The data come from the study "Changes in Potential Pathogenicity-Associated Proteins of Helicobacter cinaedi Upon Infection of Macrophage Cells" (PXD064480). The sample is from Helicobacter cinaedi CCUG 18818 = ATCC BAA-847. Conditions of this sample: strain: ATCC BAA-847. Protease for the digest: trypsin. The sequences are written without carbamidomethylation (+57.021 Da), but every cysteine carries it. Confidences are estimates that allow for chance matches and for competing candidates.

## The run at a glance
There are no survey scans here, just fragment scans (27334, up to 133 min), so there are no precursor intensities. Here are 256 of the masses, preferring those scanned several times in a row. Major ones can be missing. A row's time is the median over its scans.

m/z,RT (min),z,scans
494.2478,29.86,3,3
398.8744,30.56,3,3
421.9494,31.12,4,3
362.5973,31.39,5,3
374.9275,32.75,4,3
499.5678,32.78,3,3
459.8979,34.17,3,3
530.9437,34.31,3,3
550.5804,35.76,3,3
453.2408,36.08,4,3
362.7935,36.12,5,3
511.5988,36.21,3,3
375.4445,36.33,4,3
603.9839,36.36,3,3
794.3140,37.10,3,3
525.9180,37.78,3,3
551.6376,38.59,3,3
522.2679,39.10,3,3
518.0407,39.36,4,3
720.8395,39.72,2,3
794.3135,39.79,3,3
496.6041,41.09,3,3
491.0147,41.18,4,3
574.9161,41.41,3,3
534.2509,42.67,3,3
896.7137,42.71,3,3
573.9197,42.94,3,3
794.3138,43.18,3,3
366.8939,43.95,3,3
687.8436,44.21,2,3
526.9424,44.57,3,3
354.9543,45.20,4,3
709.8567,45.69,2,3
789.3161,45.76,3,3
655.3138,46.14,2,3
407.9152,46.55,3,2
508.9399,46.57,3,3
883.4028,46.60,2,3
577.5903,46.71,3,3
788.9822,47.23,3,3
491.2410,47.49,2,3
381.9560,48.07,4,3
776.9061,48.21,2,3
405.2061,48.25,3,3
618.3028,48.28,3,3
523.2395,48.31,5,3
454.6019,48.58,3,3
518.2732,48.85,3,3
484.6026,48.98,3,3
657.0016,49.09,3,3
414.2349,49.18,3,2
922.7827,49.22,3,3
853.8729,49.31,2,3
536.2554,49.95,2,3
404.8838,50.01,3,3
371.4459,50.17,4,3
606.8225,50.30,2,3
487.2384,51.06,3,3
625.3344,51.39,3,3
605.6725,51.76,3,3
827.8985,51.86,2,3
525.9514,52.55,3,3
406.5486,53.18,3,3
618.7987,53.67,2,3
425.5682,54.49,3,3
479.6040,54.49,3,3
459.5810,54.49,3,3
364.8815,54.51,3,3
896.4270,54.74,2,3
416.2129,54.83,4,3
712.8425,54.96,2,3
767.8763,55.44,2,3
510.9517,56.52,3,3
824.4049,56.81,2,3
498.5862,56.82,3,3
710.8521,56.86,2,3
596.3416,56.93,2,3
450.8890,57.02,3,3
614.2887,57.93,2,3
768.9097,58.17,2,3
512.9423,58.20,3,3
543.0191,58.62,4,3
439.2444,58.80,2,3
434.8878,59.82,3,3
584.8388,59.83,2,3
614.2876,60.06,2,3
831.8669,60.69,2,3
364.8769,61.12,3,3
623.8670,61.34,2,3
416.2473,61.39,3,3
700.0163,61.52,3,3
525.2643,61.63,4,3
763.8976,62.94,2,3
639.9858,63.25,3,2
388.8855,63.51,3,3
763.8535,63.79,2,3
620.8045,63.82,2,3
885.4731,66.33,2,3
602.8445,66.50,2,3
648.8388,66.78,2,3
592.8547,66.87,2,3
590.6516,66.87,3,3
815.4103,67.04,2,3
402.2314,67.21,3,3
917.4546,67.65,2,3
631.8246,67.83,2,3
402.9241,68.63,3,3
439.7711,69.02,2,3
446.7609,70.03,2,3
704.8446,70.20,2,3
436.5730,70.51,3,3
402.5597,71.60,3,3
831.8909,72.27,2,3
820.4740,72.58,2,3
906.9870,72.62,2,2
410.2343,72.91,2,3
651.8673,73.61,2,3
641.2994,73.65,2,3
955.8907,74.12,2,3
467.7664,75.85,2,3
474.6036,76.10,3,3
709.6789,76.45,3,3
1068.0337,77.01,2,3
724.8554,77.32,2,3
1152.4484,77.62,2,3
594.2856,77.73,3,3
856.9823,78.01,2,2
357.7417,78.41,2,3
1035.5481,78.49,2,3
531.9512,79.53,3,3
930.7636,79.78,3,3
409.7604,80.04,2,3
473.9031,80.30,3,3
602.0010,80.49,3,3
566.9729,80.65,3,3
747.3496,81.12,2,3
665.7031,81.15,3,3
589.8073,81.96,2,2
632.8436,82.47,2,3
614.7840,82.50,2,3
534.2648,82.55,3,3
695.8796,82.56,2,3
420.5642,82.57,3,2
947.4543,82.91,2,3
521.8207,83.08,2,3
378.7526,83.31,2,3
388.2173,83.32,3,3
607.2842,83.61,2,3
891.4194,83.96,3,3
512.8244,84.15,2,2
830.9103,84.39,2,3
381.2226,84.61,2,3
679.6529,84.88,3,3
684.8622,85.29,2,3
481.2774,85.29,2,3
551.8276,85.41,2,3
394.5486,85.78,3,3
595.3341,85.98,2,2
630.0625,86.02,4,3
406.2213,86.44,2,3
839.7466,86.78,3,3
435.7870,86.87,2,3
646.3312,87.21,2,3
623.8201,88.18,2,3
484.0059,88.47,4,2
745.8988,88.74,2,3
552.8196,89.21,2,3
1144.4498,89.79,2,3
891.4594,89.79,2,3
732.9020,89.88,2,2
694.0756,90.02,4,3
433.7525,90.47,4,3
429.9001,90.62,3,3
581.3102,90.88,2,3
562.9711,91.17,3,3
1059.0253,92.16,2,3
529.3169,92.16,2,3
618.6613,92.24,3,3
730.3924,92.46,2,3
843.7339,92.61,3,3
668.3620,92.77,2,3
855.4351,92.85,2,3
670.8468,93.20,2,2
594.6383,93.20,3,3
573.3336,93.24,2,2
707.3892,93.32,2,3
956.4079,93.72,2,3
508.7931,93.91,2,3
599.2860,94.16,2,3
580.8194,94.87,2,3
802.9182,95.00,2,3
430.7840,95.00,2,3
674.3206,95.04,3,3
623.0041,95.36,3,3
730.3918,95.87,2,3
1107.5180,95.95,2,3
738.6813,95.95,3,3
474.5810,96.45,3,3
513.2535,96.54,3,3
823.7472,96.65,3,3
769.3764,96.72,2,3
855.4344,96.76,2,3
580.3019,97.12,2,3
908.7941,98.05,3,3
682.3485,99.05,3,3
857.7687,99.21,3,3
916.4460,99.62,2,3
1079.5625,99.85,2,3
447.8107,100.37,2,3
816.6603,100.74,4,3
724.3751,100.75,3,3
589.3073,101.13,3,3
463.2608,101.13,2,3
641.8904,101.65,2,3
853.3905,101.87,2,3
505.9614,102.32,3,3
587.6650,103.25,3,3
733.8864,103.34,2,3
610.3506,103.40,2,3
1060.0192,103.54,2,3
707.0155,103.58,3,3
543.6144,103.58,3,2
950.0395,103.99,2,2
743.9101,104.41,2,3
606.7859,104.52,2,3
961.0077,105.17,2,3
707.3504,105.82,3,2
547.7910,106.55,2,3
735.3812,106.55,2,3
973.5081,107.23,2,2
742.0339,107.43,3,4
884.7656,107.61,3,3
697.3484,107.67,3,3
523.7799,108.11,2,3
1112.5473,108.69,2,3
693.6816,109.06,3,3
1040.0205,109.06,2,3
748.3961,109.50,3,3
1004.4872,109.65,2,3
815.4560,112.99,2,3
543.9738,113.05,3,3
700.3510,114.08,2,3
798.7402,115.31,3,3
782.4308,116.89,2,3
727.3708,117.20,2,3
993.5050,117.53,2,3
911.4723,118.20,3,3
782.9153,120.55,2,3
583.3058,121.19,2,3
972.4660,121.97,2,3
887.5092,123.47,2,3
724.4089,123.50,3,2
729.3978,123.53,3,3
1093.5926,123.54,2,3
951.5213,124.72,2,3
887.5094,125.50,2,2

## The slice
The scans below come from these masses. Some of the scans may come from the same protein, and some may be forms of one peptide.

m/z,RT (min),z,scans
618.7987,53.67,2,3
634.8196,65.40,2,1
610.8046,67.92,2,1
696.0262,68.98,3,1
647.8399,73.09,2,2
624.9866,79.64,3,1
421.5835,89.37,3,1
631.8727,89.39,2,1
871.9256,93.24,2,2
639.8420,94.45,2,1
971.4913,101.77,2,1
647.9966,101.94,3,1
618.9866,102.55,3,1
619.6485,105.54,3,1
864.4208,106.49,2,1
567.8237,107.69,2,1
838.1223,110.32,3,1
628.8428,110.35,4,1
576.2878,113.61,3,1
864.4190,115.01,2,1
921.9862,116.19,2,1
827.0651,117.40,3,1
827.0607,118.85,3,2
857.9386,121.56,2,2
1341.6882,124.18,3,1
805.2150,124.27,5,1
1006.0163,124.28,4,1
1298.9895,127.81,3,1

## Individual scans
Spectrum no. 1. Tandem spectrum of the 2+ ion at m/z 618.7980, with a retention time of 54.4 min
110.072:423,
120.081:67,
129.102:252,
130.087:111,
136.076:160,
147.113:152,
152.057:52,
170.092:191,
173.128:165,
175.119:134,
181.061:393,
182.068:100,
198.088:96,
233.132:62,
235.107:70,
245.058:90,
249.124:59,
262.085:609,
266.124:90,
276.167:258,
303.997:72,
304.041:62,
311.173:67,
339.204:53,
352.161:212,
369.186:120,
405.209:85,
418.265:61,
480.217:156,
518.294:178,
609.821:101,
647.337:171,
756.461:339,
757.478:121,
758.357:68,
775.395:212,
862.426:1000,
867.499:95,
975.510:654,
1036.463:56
Assignments: 175.119 y1 | 276.167 y2 | 405.209 y3 | 518.294 y4 | 647.337 y5 | 775.395 y6 | 862.426 y7 | 975.510 y8 | 262.085 b2 | 198.088 b2-CH4SO | 245.058 b2-NH3 | 311.173 b3-CH4SO
Ranking:
1. NM[+15.9949]ISQELETR	0.99

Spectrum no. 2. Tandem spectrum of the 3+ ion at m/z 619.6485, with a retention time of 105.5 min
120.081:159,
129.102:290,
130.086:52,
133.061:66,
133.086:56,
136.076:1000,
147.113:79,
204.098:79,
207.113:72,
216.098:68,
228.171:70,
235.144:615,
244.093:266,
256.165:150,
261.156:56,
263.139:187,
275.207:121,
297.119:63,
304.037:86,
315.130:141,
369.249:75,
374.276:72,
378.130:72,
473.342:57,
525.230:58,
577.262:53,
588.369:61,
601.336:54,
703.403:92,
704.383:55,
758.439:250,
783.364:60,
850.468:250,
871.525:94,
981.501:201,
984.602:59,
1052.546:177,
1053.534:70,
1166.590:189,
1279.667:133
Assignments: 147.113 y1 | 275.207 y2 | 374.276 y3 | 473.342 y4 | 588.369 y5 | 703.403 y6 | 850.468 y7 | 981.501 y8 | 1052.546 y9 | 1166.590 y10 | 1279.667 y11 | 263.139 b2 | 577.262 b5 | 129.102 y1-H2O | 130.086 y1-NH3 | 235.144 a2 | 216.098 int(N[+0.9840]Q-CO) | 228.171 int(VK) | 244.093 int(N[+0.9840]Q) | 315.130 int(AN[+0.9840]Q) | 378.130 int(FDD) | 120.081 imm F | 136.076 imm Y
Ranking:
1. VYAN[+0.9840]QLNAMFDDVVKK with an M+1 precursor	0.70
2. VYANQ[+0.9840]LNAMFDDVVKK with an M+1 precursor	0.15

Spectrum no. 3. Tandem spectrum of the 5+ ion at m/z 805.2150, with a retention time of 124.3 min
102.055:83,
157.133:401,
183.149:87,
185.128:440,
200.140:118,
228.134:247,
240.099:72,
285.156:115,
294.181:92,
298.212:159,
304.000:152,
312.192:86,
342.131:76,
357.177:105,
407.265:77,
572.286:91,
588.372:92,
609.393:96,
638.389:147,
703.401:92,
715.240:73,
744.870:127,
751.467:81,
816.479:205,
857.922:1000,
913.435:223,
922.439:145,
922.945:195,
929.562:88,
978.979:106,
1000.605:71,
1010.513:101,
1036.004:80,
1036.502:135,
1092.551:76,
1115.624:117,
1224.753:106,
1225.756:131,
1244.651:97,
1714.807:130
Assignments: 588.372 y5 | 703.401 y6 | 816.479 y7 | 929.562 y8 | 1000.605 y9 | 1115.624 y10 | 1244.651 y11 | 744.870 y13++ | 1714.807 y15 | 857.922 y15++ | 572.286 y15+++ | 922.439 y16++ | 978.979 y17++ | 1036.004 y18++ | 1092.551 y19++ | 185.128 b2 | 298.212 b3 | 609.393 b6 | 913.435 y16-H2O++ | 157.133 a2 | 200.140 int(AK) | 228.134 int(IN) | 294.181 int(PLT-H2O) | 312.192 int(PLT) | 342.131 int(PED) | 357.177 int(VEQ) | 638.389 int(PLTINV) | 715.240 int(PEDEED) | 102.055 imm E | 922.945 y16++ M+1 | 1036.502 y18++ M+1
Ranking:
1. AILPLTINVEQDSQDSILNIEPEDEEDAILDELAKK with an M+1 precursor	0.85
2. other	0.15

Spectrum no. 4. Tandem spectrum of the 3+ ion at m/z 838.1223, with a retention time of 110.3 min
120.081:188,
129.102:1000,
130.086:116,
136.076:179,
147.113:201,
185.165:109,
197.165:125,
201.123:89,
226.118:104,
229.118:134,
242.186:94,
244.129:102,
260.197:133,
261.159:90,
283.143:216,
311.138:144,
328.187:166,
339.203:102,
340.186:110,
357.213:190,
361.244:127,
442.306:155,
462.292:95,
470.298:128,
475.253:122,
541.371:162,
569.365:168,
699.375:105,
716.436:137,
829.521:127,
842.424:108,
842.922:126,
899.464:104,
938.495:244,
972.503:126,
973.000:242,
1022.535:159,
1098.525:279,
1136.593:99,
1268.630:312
Assignments: 147.113 y1 | 260.197 y2 | 361.244 y3 | 462.292 y4 | 938.495 y9 | 1098.525 y10 | 1268.630 y12 | 842.424 y16++ | 972.503 y18++ | 242.186 b2 | 357.213 b3 | 470.298 b4 | 569.365 b5 | 716.436 b6 | 829.521 b7 | 129.102 y1-H2O | 130.086 y1-NH3 | 339.203 b3-H2O | 340.186 b3-NH3 | 442.306 a4 | 541.371 a5 | 201.123 int(LD-CO) | 229.118 int(LD) | 244.129 int(DK) | 261.159 int(FI) | 328.187 int(DIV) | 475.253 int(DIVF) | 120.081 imm F | 842.922 y16++ M+1 | 973.000 y18++ M+1
Ranking:
1. KLDIVFITADKGLCGGFNTTTIK	0.99

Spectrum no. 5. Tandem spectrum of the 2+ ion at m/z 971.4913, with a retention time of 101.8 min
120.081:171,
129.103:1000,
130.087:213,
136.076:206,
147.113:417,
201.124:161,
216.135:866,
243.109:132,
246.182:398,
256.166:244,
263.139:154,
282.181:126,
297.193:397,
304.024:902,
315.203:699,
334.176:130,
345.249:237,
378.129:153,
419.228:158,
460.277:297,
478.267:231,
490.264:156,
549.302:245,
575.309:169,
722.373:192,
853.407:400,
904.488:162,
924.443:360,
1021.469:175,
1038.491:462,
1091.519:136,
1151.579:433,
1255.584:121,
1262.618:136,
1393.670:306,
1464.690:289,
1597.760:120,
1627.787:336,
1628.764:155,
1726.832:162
Assignments: 147.113 y1 | 246.182 y2 | 345.249 y3 | 460.277 y4 | 575.309 y5 | 722.373 y6 | 853.407 y7 | 924.443 y8 | 1038.491 y9 | 1151.579 y10 | 1393.670 y12 | 1627.787 y14 | 1726.832 y15 | 216.135 b2 | 315.203 b3 | 478.267 b4 | 549.302 b5 | 904.488 b8 | 129.103 y1-H2O | 130.087 y1-NH3 | 1021.469 y9-NH3 | 1262.618 y11-NH3 | 297.193 b3-H2O | 243.109 int(NQ) | 263.139 int(VY) | 334.176 int(VYA) | 378.129 int(FDD) | 120.081 imm F | 136.076 imm Y
Ranking:
1. SKVYANQLNAMFDDVVK	0.99

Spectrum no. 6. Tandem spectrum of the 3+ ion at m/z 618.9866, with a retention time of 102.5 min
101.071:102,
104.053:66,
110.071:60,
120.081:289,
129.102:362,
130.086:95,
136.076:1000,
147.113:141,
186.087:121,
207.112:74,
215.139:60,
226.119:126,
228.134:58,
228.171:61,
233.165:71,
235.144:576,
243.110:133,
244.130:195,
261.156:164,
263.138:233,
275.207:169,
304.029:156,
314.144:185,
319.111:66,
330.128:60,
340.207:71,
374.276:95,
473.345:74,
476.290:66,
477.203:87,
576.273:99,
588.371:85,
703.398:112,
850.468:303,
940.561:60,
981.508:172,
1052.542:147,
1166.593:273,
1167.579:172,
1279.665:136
Assignments: 147.113 y1 | 275.207 y2 | 374.276 y3 | 473.345 y4 | 588.371 y5 | 703.398 y6 | 850.468 y7 | 981.508 y8 | 1052.542 y9 | 1166.593 y10 | 1279.665 y11 | 263.138 b2 | 576.273 b5 | 129.102 y1-H2O | 130.086 y1-NH3 | 235.144 a2 | 186.087 int(AN) | 228.134 int(LN) | 228.171 int(VK) | 243.110 int(NQ) | 314.144 int(ANQ) | 330.128 int(DDV) | 101.071 imm Q | 104.053 imm M | 120.081 imm F | 136.076 imm Y
Ranking:
1. VYANQLNAMFDDVVKK	0.99

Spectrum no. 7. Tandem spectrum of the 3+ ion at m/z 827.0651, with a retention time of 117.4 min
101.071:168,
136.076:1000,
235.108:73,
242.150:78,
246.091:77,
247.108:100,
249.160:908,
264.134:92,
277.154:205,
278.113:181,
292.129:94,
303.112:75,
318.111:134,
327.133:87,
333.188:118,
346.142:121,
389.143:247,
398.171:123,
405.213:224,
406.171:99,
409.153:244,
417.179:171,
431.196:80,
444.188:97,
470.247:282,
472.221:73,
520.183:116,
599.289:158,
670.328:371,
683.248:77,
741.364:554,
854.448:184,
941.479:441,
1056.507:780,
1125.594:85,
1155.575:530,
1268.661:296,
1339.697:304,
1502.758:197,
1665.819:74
Assignments: 333.188 y3 | 470.247 y4 | 599.289 y5 | 670.328 y6 | 741.364 y7 | 854.448 y8 | 941.479 y9 | 1056.507 y10 | 1155.575 y11 | 1268.661 y12 | 1339.697 y13 | 1502.758 y14 | 1665.819 y15 | 277.154 b2 | 405.213 b3 | 249.160 a2 | 235.108 int(YA) | 242.150 int(IQ) | 246.091 int(NM) | 264.134 int(QY-CO) | 278.113 int(YN) | 292.129 int(QY) | 327.133 int(YY) | 398.171 int(YYA) | 406.171 int(QYN) | 409.153 int(YNM) | 101.071 imm Q | 136.076 imm Y
Ranking:
1. YIQYNMYYALVDSLAAEHSAR with an M+1 precursor	0.99

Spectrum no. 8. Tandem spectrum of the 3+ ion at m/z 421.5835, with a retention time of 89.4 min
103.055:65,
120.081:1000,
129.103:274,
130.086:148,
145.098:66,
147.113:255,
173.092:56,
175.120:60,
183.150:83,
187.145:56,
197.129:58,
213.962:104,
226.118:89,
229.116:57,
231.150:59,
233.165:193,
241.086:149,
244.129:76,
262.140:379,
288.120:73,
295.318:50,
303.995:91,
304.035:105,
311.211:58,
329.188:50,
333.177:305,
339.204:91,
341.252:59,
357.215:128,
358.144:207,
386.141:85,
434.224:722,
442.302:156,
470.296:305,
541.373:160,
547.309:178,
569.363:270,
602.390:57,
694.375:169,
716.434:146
Relative to scan 4, the neutral mass is about 1249.62 Da lighter. Recurring here: that scan's b3, b4, b5, b6 and y1.
Assignments: 147.113 y1 | 262.140 y2 | 333.177 y3 | 434.224 y4 | 547.309 y5 | 694.375 y6 | 357.215 b3 | 470.296 b4 | 569.363 b5 | 716.434 b6 | 129.103 y1-H2O | 130.086 y1-NH3 | 244.129 y2-H2O | 339.204 b3-H2O | 442.302 a4 | 541.373 a5 | 145.098 int(TA-CO) | 173.092 int(TA) | 229.116 int(LD) | 288.120 int(TAD) | 120.081 imm F
Ranking:
1. KLDIVFITADK	0.99

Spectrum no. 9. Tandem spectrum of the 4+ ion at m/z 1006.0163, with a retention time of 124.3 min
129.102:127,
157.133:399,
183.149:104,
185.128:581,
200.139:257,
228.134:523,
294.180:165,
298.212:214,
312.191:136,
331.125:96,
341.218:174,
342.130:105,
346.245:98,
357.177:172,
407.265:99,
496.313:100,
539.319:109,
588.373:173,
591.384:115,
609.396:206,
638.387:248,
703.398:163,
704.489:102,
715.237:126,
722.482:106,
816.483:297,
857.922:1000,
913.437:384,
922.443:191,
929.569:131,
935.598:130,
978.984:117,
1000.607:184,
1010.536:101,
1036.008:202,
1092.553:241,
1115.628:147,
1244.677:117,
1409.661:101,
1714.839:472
Assignments: 346.245 y3 | 588.373 y5 | 703.398 y6 | 816.483 y7 | 929.569 y8 | 1000.607 y9 | 1115.628 y10 | 1244.677 y11 | 1714.839 y15 | 857.922 y15++ | 922.443 y16++ | 978.984 y17++ | 1036.008 y18++ | 1092.553 y19++ | 185.128 b2 | 298.212 b3 | 609.396 b6 | 722.482 b7 | 935.598 b9 | 129.102 y1-H2O | 913.437 y16-H2O++ | 591.384 b6-H2O | 157.133 a2 | 200.139 int(AK) | 228.134 int(IN) | 294.180 int(PLT-H2O) | 312.191 int(PLT) | 331.125 int(QDS) | 341.218 int(ILN) | 342.130 int(PED) | 357.177 int(VEQ) | 539.319 int(PLTIN) | 638.387 int(PLTINV) | 715.237 int(PEDEED)
Ranking:
1. AILPLTINVEQDSQDSILNIEPEDEEDAILDELAKK	0.98

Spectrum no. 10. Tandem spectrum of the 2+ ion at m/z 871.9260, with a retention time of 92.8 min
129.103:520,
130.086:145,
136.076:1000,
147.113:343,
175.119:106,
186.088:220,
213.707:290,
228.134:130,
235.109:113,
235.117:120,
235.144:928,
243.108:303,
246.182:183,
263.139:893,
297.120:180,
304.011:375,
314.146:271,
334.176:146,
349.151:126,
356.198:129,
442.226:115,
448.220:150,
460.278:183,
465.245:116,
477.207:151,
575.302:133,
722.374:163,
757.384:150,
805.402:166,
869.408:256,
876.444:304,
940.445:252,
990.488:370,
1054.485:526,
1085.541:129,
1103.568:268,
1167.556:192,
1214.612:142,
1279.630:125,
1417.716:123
Compared with scan 6, this peptide measures about 112.10 Da lighter. The peaks in common include scan 6's b2 and y1. Moved by the same mass: that scan's y8 to 869.408 (y7 here), y9 to 940.445 (y8 here), y10 to 1054.485 (y9 here).
Assignments: 147.113 y1 | 246.182 y2 | 460.278 y4 | 575.302 y5 | 722.374 y6 | 869.408 y7 | 940.445 y8 | 1054.485 y9 | 263.139 b2 | 334.176 b3 | 448.220 b4 | 129.103 y1-H2O | 130.086 y1-NH3 | 876.444 y8-CH4SO | 990.488 y9-CH4SO | 1103.568 y10-CH4SO | 235.144 a2 | 186.088 int(AN) | 228.134 int(LN) | 235.109 int(YA) | 243.108 int(NQ) | 314.146 int(ANQ) | 349.151 int(YAN) | 477.207 int(YANQ) | 136.076 imm Y
Ranking:
1. VYANQLNAM[+15.9949]FDDVVK	0.99

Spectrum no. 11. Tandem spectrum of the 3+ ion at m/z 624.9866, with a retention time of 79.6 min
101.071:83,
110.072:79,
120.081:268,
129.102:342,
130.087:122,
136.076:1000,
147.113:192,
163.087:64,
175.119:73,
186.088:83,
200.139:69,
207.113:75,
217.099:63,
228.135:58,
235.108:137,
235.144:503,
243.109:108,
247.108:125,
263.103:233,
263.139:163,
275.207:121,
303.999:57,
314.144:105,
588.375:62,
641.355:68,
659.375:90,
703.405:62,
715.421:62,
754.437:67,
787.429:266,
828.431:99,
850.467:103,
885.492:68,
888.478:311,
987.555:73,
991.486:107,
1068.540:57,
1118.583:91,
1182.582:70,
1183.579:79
Assignments: 147.113 y1 | 275.207 y2 | 588.375 y5 | 703.405 y6 | 850.467 y7 | 1068.540 y9 | 1182.582 y10 | 263.139 b2 | 129.102 y1-H2O | 130.087 y1-NH3 | 1118.583 y10-CH4SO | 235.144 a2 | 186.088 int(AN) | 200.139 int(LN-CO) | 207.113 int(YA-CO) | 228.135 int(LN) | 235.108 int(YA) | 243.109 int(NQ) | 263.103 int(FD) | 314.144 int(ANQ) | 101.071 imm Q | 120.081 imm F | 136.076 imm Y | 1183.579 y10 M+1
Ranking:
1. VYANQLNAM[+15.9949]FDDVVKK with an M+2 precursor	0.99

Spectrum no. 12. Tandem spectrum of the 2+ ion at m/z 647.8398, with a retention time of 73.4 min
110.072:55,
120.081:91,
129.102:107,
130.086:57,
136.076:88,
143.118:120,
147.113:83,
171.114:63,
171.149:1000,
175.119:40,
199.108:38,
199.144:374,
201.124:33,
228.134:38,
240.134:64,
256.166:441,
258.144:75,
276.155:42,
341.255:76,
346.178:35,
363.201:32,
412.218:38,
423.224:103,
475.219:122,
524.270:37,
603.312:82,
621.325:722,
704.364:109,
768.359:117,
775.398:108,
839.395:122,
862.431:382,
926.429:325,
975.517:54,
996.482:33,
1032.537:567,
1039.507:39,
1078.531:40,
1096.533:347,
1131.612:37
Assignments: 147.113 y1 | 276.155 y2 | 423.224 y3 | 524.270 y4 | 621.325 y5 | 768.359 y6 | 839.395 y7 | 926.429 y8 | 1039.507 y9 | 1096.533 y10 | 199.144 b2 | 256.166 b3 | 129.102 y1-H2O | 130.086 y1-NH3 | 258.144 y2-H2O | 603.312 y5-H2O | 704.364 y6-CH4SO | 775.398 y7-CH4SO | 862.431 y8-CH4SO | 975.517 y9-CH4SO | 1032.537 y10-CH4SO | 1078.531 y10-H2O | 1131.612 y11-CH4SO | 171.149 a2 | 143.118 int(GL-CO) | 171.114 int(GL) | 199.108 int(PT) | 201.124 int(LS) | 346.178 int(PTF) | 475.219 int(PTFE) | 120.081 imm F
Ranking:
1. VVGLSAM[+15.9949]PTFEK	0.99

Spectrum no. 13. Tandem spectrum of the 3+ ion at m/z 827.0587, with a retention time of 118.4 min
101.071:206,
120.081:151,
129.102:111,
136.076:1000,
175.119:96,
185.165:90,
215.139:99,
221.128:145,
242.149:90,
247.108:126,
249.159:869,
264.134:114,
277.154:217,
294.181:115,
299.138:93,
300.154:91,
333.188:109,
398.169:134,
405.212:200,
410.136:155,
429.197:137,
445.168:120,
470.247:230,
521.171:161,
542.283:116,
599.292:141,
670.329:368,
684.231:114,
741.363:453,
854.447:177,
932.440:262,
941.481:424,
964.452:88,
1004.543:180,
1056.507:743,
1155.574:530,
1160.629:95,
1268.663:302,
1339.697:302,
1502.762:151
Assignments: 175.119 y1 | 333.188 y3 | 470.247 y4 | 599.292 y5 | 670.329 y6 | 741.363 y7 | 854.447 y8 | 941.481 y9 | 1056.507 y10 | 1155.574 y11 | 1268.663 y12 | 1339.697 y13 | 1502.762 y14 | 277.154 b2 | 405.212 b3 | 249.159 a2 | 242.149 int(IQ) | 398.169 int(YYA) | 410.136 int(YN[+0.9840]M) | 101.071 imm Q | 136.076 imm Y
Ranking:
1. YIQYN[+0.9840]MYYALVDSLAAEHSAR	0.85
2. other	0.15

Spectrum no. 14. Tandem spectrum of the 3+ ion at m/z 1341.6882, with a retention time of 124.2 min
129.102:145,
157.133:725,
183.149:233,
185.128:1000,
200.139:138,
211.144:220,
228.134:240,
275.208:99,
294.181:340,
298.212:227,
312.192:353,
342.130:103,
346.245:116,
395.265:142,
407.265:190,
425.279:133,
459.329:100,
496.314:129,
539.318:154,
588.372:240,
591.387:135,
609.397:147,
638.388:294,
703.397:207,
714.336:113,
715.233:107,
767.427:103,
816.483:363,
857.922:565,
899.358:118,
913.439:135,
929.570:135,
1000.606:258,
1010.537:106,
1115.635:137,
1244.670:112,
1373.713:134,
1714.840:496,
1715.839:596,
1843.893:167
Assignments: 275.208 y2 | 346.245 y3 | 459.329 y4 | 588.372 y5 | 703.397 y6 | 816.483 y7 | 929.570 y8 | 1000.606 y9 | 1115.635 y10 | 1244.670 y11 | 1373.713 y12 | 1714.840 y15 | 857.922 y15++ | 1843.893 y16 | 185.128 b2 | 298.212 b3 | 395.265 b4 | 609.397 b6 | 129.102 y1-H2O | 913.439 y16-H2O++ | 591.387 b6-H2O | 157.133 a2 | 183.149 int(LP-CO) | 200.139 int(AK) | 211.144 int(LP) | 228.134 int(IN) | 294.181 int(PLT-H2O) | 312.192 int(PLT) | 342.130 int(PED) | 425.279 int(LPLT) | 539.318 int(PLTIN) | 638.388 int(PLTINV) | 1715.839 y15 M+1
Ranking:
1. AILPLTINVEQDSQDSILNIEPEDEEDAILDELAKK with an M+2 precursor	0.85
2. other	0.15

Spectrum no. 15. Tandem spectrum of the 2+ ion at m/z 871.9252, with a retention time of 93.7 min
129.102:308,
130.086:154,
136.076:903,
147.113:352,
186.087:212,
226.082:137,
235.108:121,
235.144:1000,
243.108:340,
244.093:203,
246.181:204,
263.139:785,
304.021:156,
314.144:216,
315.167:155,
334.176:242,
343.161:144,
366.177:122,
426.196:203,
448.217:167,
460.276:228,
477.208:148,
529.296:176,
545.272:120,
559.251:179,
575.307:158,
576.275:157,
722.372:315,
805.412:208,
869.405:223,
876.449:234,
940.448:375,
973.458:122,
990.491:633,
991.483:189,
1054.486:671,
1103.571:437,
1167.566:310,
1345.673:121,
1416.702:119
The same precursor as scan 10. Shared peaks include scan 10's y1, y2, y4, y5, y6, y7, y8 and y9.
Assignments: 147.113 y1 | 246.181 y2 | 460.276 y4 | 575.307 y5 | 722.372 y6 | 869.405 y7 | 940.448 y8 | 1054.486 y9 | 1167.566 y10 | 263.139 b2 | 334.176 b3 | 448.217 b4 | 576.275 b5 | 129.102 y1-H2O | 130.086 y1-NH3 | 805.412 y7-CH4SO | 876.449 y8-CH4SO | 990.491 y9-CH4SO | 1103.571 y10-CH4SO | 1345.673 y12-CH4SO | 1416.702 y13-CH4SO | 559.251 b5-NH3 | 235.144 a2 | 186.087 int(AN) | 235.108 int(YA) | 243.108 int(NQ) | 314.144 int(ANQ) | 477.208 int(YANQ) | 136.076 imm Y
Ranking:
1. VYANQLNAM[+15.9949]FDDVVK	0.99

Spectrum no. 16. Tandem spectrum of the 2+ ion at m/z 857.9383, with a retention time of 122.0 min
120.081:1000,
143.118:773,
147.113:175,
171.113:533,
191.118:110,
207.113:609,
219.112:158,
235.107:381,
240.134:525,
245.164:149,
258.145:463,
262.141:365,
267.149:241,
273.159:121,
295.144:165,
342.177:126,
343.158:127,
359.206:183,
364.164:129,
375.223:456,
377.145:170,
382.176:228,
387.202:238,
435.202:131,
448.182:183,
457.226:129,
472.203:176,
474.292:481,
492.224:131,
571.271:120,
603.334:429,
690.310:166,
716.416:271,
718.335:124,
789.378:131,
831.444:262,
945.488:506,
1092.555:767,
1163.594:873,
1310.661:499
Assignments: 147.113 y1 | 262.141 y2 | 375.223 y3 | 474.292 y4 | 603.334 y5 | 716.416 y6 | 831.444 y7 | 945.488 y8 | 1092.555 y9 | 1163.594 y10 | 1310.661 y11 | 171.113 b2 | 258.145 b3 | 240.134 b3-H2O | 387.202 b4-H2O | 143.118 a2 | 191.118 int(FA-CO) | 207.113 int(SF-CO) | 219.112 int(FA) | 235.107 int(SF) | 267.149 int(FF-CO) | 295.144 int(FF) | 343.158 int(NDI) | 364.164 int(SFF-H2O) | 377.145 int(FND) | 382.176 int(SFF) | 448.182 int(AFND) | 457.226 int(DIEV) | 472.203 int(NDIE) | 120.081 imm F
Ranking:
1. GISFFAFNDIEVLDK	0.99

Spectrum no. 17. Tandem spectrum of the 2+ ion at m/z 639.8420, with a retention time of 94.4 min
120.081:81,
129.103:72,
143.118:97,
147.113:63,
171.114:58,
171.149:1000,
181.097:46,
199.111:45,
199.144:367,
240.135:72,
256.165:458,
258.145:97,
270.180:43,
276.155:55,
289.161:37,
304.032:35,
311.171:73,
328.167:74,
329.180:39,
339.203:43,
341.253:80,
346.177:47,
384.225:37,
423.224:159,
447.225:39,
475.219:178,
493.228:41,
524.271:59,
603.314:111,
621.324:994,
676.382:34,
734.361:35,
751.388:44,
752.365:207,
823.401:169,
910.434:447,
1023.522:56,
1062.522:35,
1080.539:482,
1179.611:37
Against scan 12, this peptide measures about 16.00 Da lighter. Recurring here: that scan's b2, b3, y1, y2, y3, y4 and y5. Moved by the same mass: that scan's y6 to 752.365, y7 to 823.401, y8 to 910.434, y9 to 1023.522, y10 to 1080.539.
Assignments: 147.113 y1 | 276.155 y2 | 423.224 y3 | 524.271 y4 | 621.324 y5 | 752.365 y6 | 823.401 y7 | 910.434 y8 | 1023.522 y9 | 1080.539 y10 | 1179.611 y11 | 199.144 b2 | 256.165 b3 | 129.103 y1-H2O | 258.145 y2-H2O | 603.314 y5-H2O | 734.361 y6-H2O | 1062.522 y10-H2O | 171.149 a2 | 143.118 int(GL-CO) | 171.114 int(GL) | 270.180 int(VGL) | 328.167 int(PTF-H2O) | 329.180 int(GLSA) | 346.177 int(PTF) | 475.219 int(PTFE) | 120.081 imm F
Ranking:
1. VVGLSAMPTFEK	0.99

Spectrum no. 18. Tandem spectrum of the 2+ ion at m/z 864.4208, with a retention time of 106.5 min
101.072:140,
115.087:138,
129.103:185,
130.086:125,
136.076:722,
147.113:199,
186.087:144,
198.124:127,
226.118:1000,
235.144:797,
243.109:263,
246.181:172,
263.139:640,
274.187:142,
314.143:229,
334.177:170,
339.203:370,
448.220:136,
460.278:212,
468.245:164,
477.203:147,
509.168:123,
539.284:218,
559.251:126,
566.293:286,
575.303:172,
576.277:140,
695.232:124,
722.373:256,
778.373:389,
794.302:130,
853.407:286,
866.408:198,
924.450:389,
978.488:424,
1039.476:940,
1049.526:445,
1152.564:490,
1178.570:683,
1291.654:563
Against scan 15, this peptide measures about 15.01 Da lighter. The peaks in common include scan 15's b3, b4, b5, y1, y2, y4, y5 and y6. Moved by the same mass: scan 15's y9 to 1039.476, y10 to 1152.564.
Assignments: 147.113 y1 | 246.181 y2 | 460.278 y4 | 575.303 y5 | 722.373 y6 | 853.407 y7 | 924.450 y8 | 1039.476 y9 | 1152.564 y10 | 263.139 b2 | 334.177 b3 | 448.220 b4 | 576.277 b5 | 129.103 y1-H2O | 130.086 y1-NH3 | 559.251 b5-NH3 | 235.144 a2 | 186.087 int(AN) | 243.109 int(NQ) | 314.143 int(ANQ) | 509.168 int(MFDD) | 101.072 imm Q | 136.076 imm Y
Ranking:
1. VYANQLN[+0.9840]AMFDDVVK	0.99

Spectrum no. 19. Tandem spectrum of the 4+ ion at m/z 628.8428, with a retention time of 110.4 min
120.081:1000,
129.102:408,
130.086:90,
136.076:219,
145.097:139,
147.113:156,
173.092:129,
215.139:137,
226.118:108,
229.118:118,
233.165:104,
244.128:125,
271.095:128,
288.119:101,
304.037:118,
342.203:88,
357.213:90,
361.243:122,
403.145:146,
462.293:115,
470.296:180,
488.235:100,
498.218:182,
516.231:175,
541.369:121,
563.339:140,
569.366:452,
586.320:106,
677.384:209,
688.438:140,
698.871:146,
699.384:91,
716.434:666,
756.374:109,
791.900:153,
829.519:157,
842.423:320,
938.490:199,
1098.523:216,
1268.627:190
Same neutral mass as scan 4, in a different charge state and at about the same time. Recurring here: scan 4's b7, y1, y3, y4, y9, y10, y12 and y16++.
Assignments: 147.113 y1 | 361.243 y3 | 462.293 y4 | 563.339 y5 | 677.384 y6 | 938.490 y9 | 1098.523 y10 | 1268.627 y12 | 698.871 y13++ | 756.374 y14++ | 791.900 y15++ | 842.423 y16++ | 357.213 b3 | 470.296 b4 | 569.366 b5 | 716.434 b6 | 829.519 b7 | 129.102 y1-H2O | 130.086 y1-NH3 | 541.369 a5 | 688.438 a6 | 145.097 int(TA-CO) | 173.092 int(TA) | 215.139 int(IT) | 229.118 int(LD) | 244.128 int(DK) | 288.119 int(TAD) | 342.203 int(LDI) | 120.081 imm F
Ranking:
1. KLDIVFITADKGLCGGFNTTTIK	0.99

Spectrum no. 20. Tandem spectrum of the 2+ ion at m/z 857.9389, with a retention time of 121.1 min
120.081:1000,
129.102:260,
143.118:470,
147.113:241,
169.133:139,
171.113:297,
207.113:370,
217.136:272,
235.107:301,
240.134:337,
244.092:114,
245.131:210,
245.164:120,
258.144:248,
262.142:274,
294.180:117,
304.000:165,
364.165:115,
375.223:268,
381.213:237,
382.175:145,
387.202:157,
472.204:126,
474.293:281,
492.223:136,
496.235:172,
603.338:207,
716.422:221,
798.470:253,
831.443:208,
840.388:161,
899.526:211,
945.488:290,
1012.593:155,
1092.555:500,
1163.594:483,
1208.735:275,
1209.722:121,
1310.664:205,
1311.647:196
The same precursor as scan 16. The peaks in common include scan 16's y4, y5, y6, y7, y8, y9, y10 and y11.
Assignments: 147.113 y1 | 262.142 y2 | 375.223 y3 | 474.293 y4 | 603.338 y5 | 716.422 y6 | 831.443 y7 | 945.488 y8 | 1092.555 y9 | 1163.594 y10 | 1310.664 y11 | 171.113 b2 | 258.144 b3 | 129.102 y1-H2O | 240.134 b3-H2O | 387.202 b4-H2O | 143.118 a2 | 207.113 int(SF-CO) | 235.107 int(SF) | 364.165 int(SFF-H2O) | 382.175 int(SFF) | 472.204 int(NDIE) | 120.081 imm F
Ranking:
1. GISFFAFNDIEVLDK	0.99

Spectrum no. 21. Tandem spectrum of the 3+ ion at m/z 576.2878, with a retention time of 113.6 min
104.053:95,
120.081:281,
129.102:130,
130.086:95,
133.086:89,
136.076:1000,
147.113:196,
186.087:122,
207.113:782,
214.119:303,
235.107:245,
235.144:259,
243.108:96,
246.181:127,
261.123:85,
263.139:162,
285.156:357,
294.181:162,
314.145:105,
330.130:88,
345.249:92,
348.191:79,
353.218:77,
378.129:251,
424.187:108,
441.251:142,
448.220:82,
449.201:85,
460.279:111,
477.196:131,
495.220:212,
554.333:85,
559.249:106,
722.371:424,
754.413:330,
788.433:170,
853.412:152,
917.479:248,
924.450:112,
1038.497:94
Against scan 18, this peptide measures about 0.99 Da lighter. Shared peaks include that scan's b2, b4, y1, y2, y4, y6, y7 and y8. Shifted by that mass: that scan's y9 to 1038.497.
Assignments: 147.113 y1 | 246.181 y2 | 345.249 y3 | 460.279 y4 | 722.371 y6 | 853.412 y7 | 924.450 y8 | 1038.497 y9 | 263.139 b2 | 448.220 b4 | 129.102 y1-H2O | 130.086 y1-NH3 | 559.249 b5-NH3 | 235.144 a2 | 186.087 int(AN) | 207.113 int(YA-CO) | 235.107 int(YA) | 243.108 int(NQ) | 314.145 int(ANQ) | 330.130 int(DDV) | 378.129 int(FDD) | 477.196 int(FDDV) | 104.053 imm M | 120.081 imm F | 136.076 imm Y
Ranking:
1. VYANQLNAMFDDVVK	0.99

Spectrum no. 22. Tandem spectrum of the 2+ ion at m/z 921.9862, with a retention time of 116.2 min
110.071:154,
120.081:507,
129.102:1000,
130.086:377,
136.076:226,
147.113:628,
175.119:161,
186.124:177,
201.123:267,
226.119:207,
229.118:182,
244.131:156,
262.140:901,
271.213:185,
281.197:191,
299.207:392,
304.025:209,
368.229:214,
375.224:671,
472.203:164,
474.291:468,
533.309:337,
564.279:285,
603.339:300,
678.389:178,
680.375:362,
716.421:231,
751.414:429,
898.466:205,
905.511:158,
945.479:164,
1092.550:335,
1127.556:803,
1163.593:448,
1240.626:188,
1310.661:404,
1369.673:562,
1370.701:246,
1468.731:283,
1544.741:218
Relative to scan 20, the neutral mass is about 128.09 Da heavier. Shared peaks include scan 20's y3, y4, y5, y6, y8, y9, y10 and y11. Moved by the same mass: scan 20's b2 to 299.207 (b3 here).
Assignments: 147.113 y1 | 262.140 y2 | 375.224 y3 | 474.291 y4 | 603.339 y5 | 716.421 y6 | 945.479 y8 | 1092.550 y9 | 1163.593 y10 | 1310.661 y11 | 1544.741 y13 | 186.124 b2 | 299.207 b3 | 533.309 b5 | 680.375 b6 | 751.414 b7 | 898.466 b8 | 1127.556 b10 | 564.279 b10++ | 1240.626 b11 | 1369.673 b12 | 1468.731 b13 | 129.102 y1-H2O | 130.086 y1-NH3 | 244.131 y2-H2O | 281.197 b3-H2O | 368.229 b4-H2O | 271.213 a3 | 201.123 int(IS) | 229.118 int(DI) | 472.203 int(NDIE) | 120.081 imm F
Ranking:
1. KGISFFAFNDIEVLDK	0.99

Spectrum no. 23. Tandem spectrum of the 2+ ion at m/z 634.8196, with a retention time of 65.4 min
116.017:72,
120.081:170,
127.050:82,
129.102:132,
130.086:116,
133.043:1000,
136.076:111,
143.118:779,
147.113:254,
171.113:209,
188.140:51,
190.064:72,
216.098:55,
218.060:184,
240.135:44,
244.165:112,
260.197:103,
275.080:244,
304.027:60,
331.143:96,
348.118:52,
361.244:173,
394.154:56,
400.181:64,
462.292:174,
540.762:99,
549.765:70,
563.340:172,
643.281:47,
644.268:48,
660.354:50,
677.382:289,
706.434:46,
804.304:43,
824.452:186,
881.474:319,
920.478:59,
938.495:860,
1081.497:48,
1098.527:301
Compared with scan 19, this peptide measures about 1243.72 Da lighter. Shared peaks include that scan's y1, y3, y4, y5, y6, y9 and y10.
Assignments: 147.113 y1 | 260.197 y2 | 361.244 y3 | 462.292 y4 | 563.340 y5 | 677.382 y6 | 824.452 y7 | 881.474 y8 | 938.495 y9 | 1098.527 y10 | 549.765 y10++ | 171.113 b2 | 331.143 b3 | 129.102 y1-H2O | 130.086 y1-NH3 | 660.354 y6-NH3 | 920.478 y9-H2O | 1081.497 y10-NH3 | 540.762 y10-H2O++ | 143.118 a2 | 190.064 int(CG-CO) | 216.098 int(NT) | 218.060 int(CG) | 275.080 int(CGG) | 120.081 imm F | 133.043 imm C(cam)
Ranking:
1. GLCGGFNTTTIK	0.99

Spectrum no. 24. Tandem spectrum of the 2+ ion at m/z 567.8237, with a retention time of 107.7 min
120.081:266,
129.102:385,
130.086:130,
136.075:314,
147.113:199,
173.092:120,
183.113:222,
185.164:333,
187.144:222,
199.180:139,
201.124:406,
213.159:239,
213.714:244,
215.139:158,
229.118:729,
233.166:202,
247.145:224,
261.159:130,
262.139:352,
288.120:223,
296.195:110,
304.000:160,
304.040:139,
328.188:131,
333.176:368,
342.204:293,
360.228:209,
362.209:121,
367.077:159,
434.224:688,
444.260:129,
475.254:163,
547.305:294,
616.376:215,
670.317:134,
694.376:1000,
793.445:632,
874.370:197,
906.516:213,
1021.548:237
Relative to scan 8, the neutral mass is about 128.10 Da lighter. Recurring here: scan 8's y1, y2, y3, y4, y5 and y6. Shifted by that mass: scan 8's b3 to 229.118 (b2 here), b4 to 342.204 (b3 here).
Assignments: 147.113 y1 | 262.139 y2 | 333.176 y3 | 434.224 y4 | 547.305 y5 | 694.376 y6 | 793.445 y7 | 906.516 y8 | 1021.548 y9 | 229.118 b2 | 342.204 b3 | 129.102 y1-H2O | 130.086 y1-NH3 | 201.124 a2 | 173.092 int(TA) | 185.164 int(IV-CO) | 187.144 int(IT-CO) | 213.159 int(IV) | 215.139 int(IT) | 233.166 int(FI-CO) | 247.145 int(VF) | 261.159 int(FI) | 288.120 int(TAD) | 328.188 int(DIV) | 360.228 int(IVF) | 362.209 int(FIT) | 475.254 int(DIVF) | 120.081 imm F
Ranking:
1. LDIVFITADK	0.99

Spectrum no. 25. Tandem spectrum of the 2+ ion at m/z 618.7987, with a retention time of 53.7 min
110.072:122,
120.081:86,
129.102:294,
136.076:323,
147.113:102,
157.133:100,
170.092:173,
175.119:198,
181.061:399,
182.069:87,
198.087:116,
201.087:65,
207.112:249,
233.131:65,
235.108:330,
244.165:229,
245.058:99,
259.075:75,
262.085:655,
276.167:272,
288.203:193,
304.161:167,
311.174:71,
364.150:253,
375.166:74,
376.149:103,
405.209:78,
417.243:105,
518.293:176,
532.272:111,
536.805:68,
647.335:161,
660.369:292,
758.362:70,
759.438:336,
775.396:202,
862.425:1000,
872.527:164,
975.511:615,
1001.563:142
The same precursor as scan 1. Recurring here: scan 1's y1, y2, y3, y4, y5, y6, y7 and y8.
Assignments: 175.119 y1 | 276.167 y2 | 405.209 y3 | 518.293 y4 | 647.335 y5 | 775.396 y6 | 862.425 y7 | 975.511 y8 | 262.085 b2 | 375.166 b3 | 758.362 y6-NH3 | 198.087 b2-CH4SO | 245.058 b2-NH3 | 311.174 b3-CH4SO
Ranking:
1. NM[+15.9949]ISQELETR	0.99
Likely interfering peptide: YAEIVKDEIR [z=2] - 235.108 b2 | 288.203 y2 | 364.150 b3 | 417.243 y3 | 532.272 y4 | 660.369 y5 | 759.438 y6 | 1001.563 y8

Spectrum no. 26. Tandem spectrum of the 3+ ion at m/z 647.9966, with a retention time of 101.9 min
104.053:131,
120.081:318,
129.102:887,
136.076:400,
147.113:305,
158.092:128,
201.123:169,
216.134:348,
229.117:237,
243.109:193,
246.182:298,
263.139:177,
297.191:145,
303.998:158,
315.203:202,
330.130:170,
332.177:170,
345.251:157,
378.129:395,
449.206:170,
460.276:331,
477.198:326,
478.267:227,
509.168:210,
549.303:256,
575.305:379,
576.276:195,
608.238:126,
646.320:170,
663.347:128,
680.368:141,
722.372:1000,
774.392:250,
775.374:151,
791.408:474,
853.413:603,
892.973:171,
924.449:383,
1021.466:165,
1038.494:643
The same neutral mass as scan 5, in a different charge state and at about the same time. Shared peaks include that scan's y2, y3, y4, y5, y6, y7, y8 and y9.
Assignments: 147.113 y1 | 246.182 y2 | 345.251 y3 | 460.276 y4 | 575.305 y5 | 722.372 y6 | 853.413 y7 | 924.449 y8 | 1038.494 y9 | 216.134 b2 | 315.203 b3 | 478.267 b4 | 549.303 b5 | 663.347 b6 | 332.177 b6++ | 791.408 b7 | 129.102 y1-H2O | 1021.466 y9-NH3 | 297.191 b3-H2O | 646.320 b6-NH3 | 243.109 int(NQ) | 263.139 int(VY) | 330.130 int(DDV) | 378.129 int(FDD) | 477.198 int(FDDV) | 509.168 int(MFDD) | 104.053 imm M | 120.081 imm F | 136.076 imm Y
Ranking:
1. SKVYANQLNAMFDDVVK	0.99

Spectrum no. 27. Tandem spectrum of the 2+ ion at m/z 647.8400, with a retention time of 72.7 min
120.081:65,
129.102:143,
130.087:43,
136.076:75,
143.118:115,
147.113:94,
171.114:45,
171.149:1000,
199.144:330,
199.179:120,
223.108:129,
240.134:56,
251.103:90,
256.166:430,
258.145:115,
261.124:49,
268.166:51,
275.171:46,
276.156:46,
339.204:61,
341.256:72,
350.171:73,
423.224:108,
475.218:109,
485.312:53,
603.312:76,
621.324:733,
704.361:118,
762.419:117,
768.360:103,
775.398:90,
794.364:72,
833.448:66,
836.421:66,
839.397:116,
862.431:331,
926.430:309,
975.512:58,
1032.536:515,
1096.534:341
Same precursor as scan 12. The peaks in common include that scan's y1, y2, y3, y5, y6, y7, y8 and y10.
Assignments: 147.113 y1 | 276.156 y2 | 423.224 y3 | 621.324 y5 | 768.360 y6 | 839.397 y7 | 926.430 y8 | 1096.534 y10 | 199.144 b2 | 256.166 b3 | 129.102 y1-H2O | 130.087 y1-NH3 | 258.145 y2-H2O | 603.312 y5-H2O | 704.361 y6-CH4SO | 775.398 y7-CH4SO | 862.431 y8-CH4SO | 975.512 y9-CH4SO | 1032.536 y10-CH4SO | 171.149 a2 | 143.118 int(GL-CO) | 171.114 int(GL) | 475.218 int(PTFE) | 120.081 imm F
Ranking:
1. VVGLSAM[+15.9949]PTFEK	0.99

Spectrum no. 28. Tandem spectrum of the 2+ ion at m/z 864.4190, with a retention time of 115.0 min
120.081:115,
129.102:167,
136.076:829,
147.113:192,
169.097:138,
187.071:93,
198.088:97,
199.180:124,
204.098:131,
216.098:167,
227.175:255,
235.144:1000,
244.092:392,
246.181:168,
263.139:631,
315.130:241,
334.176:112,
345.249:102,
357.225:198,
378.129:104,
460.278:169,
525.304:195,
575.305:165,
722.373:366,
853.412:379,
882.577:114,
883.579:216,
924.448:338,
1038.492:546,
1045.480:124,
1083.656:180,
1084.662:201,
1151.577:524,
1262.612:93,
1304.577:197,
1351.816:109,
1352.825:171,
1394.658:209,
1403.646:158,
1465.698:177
Same precursor as scan 18, but 9 min later. A modification may sit on another residue here, which would move the fragments between the two sites. The peaks in common include scan 18's b3, y1, y2, y4, y5, y6, y7 and y8.
Assignments: 147.113 y1 | 246.181 y2 | 345.249 y3 | 460.278 y4 | 575.305 y5 | 722.373 y6 | 853.412 y7 | 924.448 y8 | 1038.492 y9 | 1151.577 y10 | 1394.658 y12 | 1465.698 y13 | 263.139 b2 | 334.176 b3 | 129.102 y1-H2O | 1262.612 y11-NH3 | 235.144 a2 | 187.071 int(AN[+0.9840]) | 216.098 int(N[+0.9840]Q-CO) | 244.092 int(N[+0.9840]Q) | 315.130 int(AN[+0.9840]Q) | 378.129 int(FDD) | 120.081 imm F | 136.076 imm Y
Ranking:
1. VYAN[+0.9840]QLNAMFDDVVK	0.98

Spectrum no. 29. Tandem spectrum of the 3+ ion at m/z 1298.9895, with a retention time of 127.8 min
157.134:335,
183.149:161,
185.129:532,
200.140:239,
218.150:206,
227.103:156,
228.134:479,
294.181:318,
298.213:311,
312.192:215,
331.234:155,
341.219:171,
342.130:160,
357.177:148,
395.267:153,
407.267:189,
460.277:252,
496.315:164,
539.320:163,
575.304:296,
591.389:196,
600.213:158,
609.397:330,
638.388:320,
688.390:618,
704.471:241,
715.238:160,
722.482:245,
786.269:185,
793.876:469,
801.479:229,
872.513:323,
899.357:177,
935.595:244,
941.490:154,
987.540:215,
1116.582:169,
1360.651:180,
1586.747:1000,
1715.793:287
Assignments: 218.150 y2 | 331.234 y3 | 460.277 y4 | 575.304 y5 | 688.390 y6 | 801.479 y7 | 872.513 y8 | 987.540 y9 | 1116.582 y10 | 1360.651 y12 | 1586.747 y14 | 793.876 y14++ | 1715.793 y15 | 185.129 b2 | 298.213 b3 | 395.267 b4 | 609.397 b6 | 722.482 b7 | 935.595 b9 | 200.140 y2-H2O | 591.389 b6-H2O | 704.471 b7-H2O | 157.134 a2 | 227.103 int(EP) | 228.134 int(IN) | 294.181 int(PLT-H2O) | 312.192 int(PLT) | 341.219 int(ILN) | 342.130 int(PED) | 357.177 int(VEQ) | 539.320 int(PLTIN) | 600.213 int(PEDEE) | 638.388 int(PLTINV)
Ranking:
1. AILPLTINVEQDSQDSILNIEPEDEEDAILDELAK with an M+2 precursor	0.98

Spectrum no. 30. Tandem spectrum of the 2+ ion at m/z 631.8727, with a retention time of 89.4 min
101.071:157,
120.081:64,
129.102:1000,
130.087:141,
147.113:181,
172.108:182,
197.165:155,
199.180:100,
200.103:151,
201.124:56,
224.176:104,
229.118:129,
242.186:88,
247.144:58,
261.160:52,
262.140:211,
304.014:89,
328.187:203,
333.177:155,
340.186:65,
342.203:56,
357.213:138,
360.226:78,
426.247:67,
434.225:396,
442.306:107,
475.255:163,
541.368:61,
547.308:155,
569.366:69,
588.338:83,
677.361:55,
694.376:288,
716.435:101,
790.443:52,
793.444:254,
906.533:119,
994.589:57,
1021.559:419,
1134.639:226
Same neutral mass as scan 8, in a different charge state and at about the same time. The peaks in common include that scan's b5, b6, y1, y2, y3, y4, y5 and y6.
Assignments: 147.113 y1 | 262.140 y2 | 333.177 y3 | 434.225 y4 | 547.308 y5 | 694.376 y6 | 793.444 y7 | 906.533 y8 | 1021.559 y9 | 1134.639 y10 | 242.186 b2 | 357.213 b3 | 569.366 b5 | 716.435 b6 | 129.102 y1-H2O | 130.087 y1-NH3 | 224.176 b2-H2O | 340.186 b3-NH3 | 541.368 a5 | 201.124 int(LD-CO) | 229.118 int(LD) | 247.144 int(VF) | 261.160 int(FI) | 328.187 int(DIV) | 342.203 int(LDI) | 360.226 int(IVF) | 475.255 int(DIVF) | 120.081 imm F
Ranking:
1. KLDIVFITADK	0.99

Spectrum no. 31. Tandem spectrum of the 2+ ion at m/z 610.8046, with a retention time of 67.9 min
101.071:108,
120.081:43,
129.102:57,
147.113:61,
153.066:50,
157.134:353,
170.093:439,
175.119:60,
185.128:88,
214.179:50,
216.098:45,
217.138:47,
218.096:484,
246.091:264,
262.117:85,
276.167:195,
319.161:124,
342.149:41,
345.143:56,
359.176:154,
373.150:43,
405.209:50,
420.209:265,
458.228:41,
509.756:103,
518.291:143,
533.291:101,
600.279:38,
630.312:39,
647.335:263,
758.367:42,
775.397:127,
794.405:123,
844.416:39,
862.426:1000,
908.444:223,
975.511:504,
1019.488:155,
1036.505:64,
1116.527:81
Relative to scan 1, the neutral mass is about 15.99 Da lighter. Shared peaks include that scan's y1, y2, y3, y4, y5, y6, y7 and y8. Shifted by that mass: scan 1's b2 to 246.091.
Assignments: 175.119 y1 | 276.167 y2 | 405.209 y3 | 518.291 y4 | 647.335 y5 | 775.397 y6 | 862.426 y7 | 975.511 y8 | 246.091 b2 | 359.176 b3 | 630.312 y5-NH3 | 758.367 y6-NH3 | 844.416 y7-H2O | 342.149 b3-NH3 | 218.096 a2 | 216.098 int(SQ) | 345.143 int(SQE) | 458.228 int(ISQE) | 101.071 imm Q
Ranking:
1. NMISQELETR	0.90
Likely interfering peptide: ALQNFNITGDK [z=2] - 147.113 y1 | 185.128 b2 | 319.161 y3 | 420.209 y4 | 533.291 y5 | 794.405 y7 | 908.444 y8 | 1036.505 y9

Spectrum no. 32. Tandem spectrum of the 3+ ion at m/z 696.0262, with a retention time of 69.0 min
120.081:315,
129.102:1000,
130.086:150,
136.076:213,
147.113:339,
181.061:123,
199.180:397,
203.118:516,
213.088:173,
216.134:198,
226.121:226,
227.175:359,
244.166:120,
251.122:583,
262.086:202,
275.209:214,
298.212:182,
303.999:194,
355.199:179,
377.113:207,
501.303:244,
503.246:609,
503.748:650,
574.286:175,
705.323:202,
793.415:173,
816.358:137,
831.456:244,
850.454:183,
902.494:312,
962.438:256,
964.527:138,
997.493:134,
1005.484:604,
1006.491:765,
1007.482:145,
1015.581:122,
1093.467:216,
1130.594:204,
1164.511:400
Relative to scan 5, this peptide measures about 144.09 Da heavier. Recurring here: scan 5's b2 and y1. Moved by the same mass: scan 5's y7 to 997.493 (y8 here).
Assignments: 147.113 y1 | 275.209 y2 | 850.454 y7 | 997.493 y8 | 216.134 b2 | 129.102 y1-H2O | 130.086 y1-NH3 | 120.081 imm F | 136.076 imm Y
Ranking:
1. SKVYANQLNAM[+15.9949]FDDVVKK	0.90

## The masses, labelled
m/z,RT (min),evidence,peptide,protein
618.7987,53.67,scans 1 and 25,NM[+15.9949]ISQELETR,atpG
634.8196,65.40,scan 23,GLCGGFNTTTIK,atpG
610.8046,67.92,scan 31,NMISQELETR,atpG
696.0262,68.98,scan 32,SKVYANQLNAM[+15.9949]FDDVVKK,atpG
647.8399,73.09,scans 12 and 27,VVGLSAM[+15.9949]PTFEK,atpG
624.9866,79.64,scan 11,VYANQLNAM[+15.9949]FDDVVKK with an M+2 precursor,atpG
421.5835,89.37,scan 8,KLDIVFITADK,atpG
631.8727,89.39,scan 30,KLDIVFITADK,atpG
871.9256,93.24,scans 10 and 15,VYANQLNAM[+15.9949]FDDVVK,atpG
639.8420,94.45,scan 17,VVGLSAMPTFEK,atpG
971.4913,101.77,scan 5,SKVYANQLNAMFDDVVK,atpG
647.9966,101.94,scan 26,SKVYANQLNAMFDDVVK,atpG
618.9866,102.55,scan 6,VYANQLNAMFDDVVKK,atpG
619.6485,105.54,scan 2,VYAN[+0.9840]QLNAMFDDVVKK with an M+1 precursor (uncertain),atpG
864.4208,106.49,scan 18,VYANQLN[+0.9840]AMFDDVVK,atpG
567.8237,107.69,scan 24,LDIVFITADK,atpG
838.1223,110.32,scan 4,KLDIVFITADKGLCGGFNTTTIK,atpG
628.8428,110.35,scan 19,KLDIVFITADKGLCGGFNTTTIK,atpG
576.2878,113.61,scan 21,VYANQLNAMFDDVVK,atpG
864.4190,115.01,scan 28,VYAN[+0.9840]QLNAMFDDVVK,atpG
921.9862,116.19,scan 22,KGISFFAFNDIEVLDK,atpG
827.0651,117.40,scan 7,YIQYNMYYALVDSLAAEHSAR with an M+1 precursor,atpG
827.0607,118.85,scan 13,YIQYN[+0.9840]MYYALVDSLAAEHSAR,atpG
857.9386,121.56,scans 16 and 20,GISFFAFNDIEVLDK,atpG
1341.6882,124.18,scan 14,AILPLTINVEQDSQDSILNIEPEDEEDAILDELAKK with an M+2 precursor,atpG
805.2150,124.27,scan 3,AILPLTINVEQDSQDSILNIEPEDEEDAILDELAKK with an M+1 precursor,atpG
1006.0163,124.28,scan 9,AILPLTINVEQDSQDSILNIEPEDEEDAILDELAKK,atpG
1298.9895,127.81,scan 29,AILPLTINVEQDSQDSILNIEPEDEEDAILDELAK with an M+2 precursor,atpG

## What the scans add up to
- Scans 1, 2, 3, 4, 5, 6, 7, 8, 9, 10, 11, 12, 13, 14, 15, 16, 17, 18, 19, 20, 21, 22, 23, 24, 25, 26, 27, 28, 29, 30, 31 and 32: 15 peptides of ATP synthase gamma chain (atpG, A0AAI8QGD5). These scans cover residues 43-60, 84-106, 130-157 and 186-252 of its 297 residues.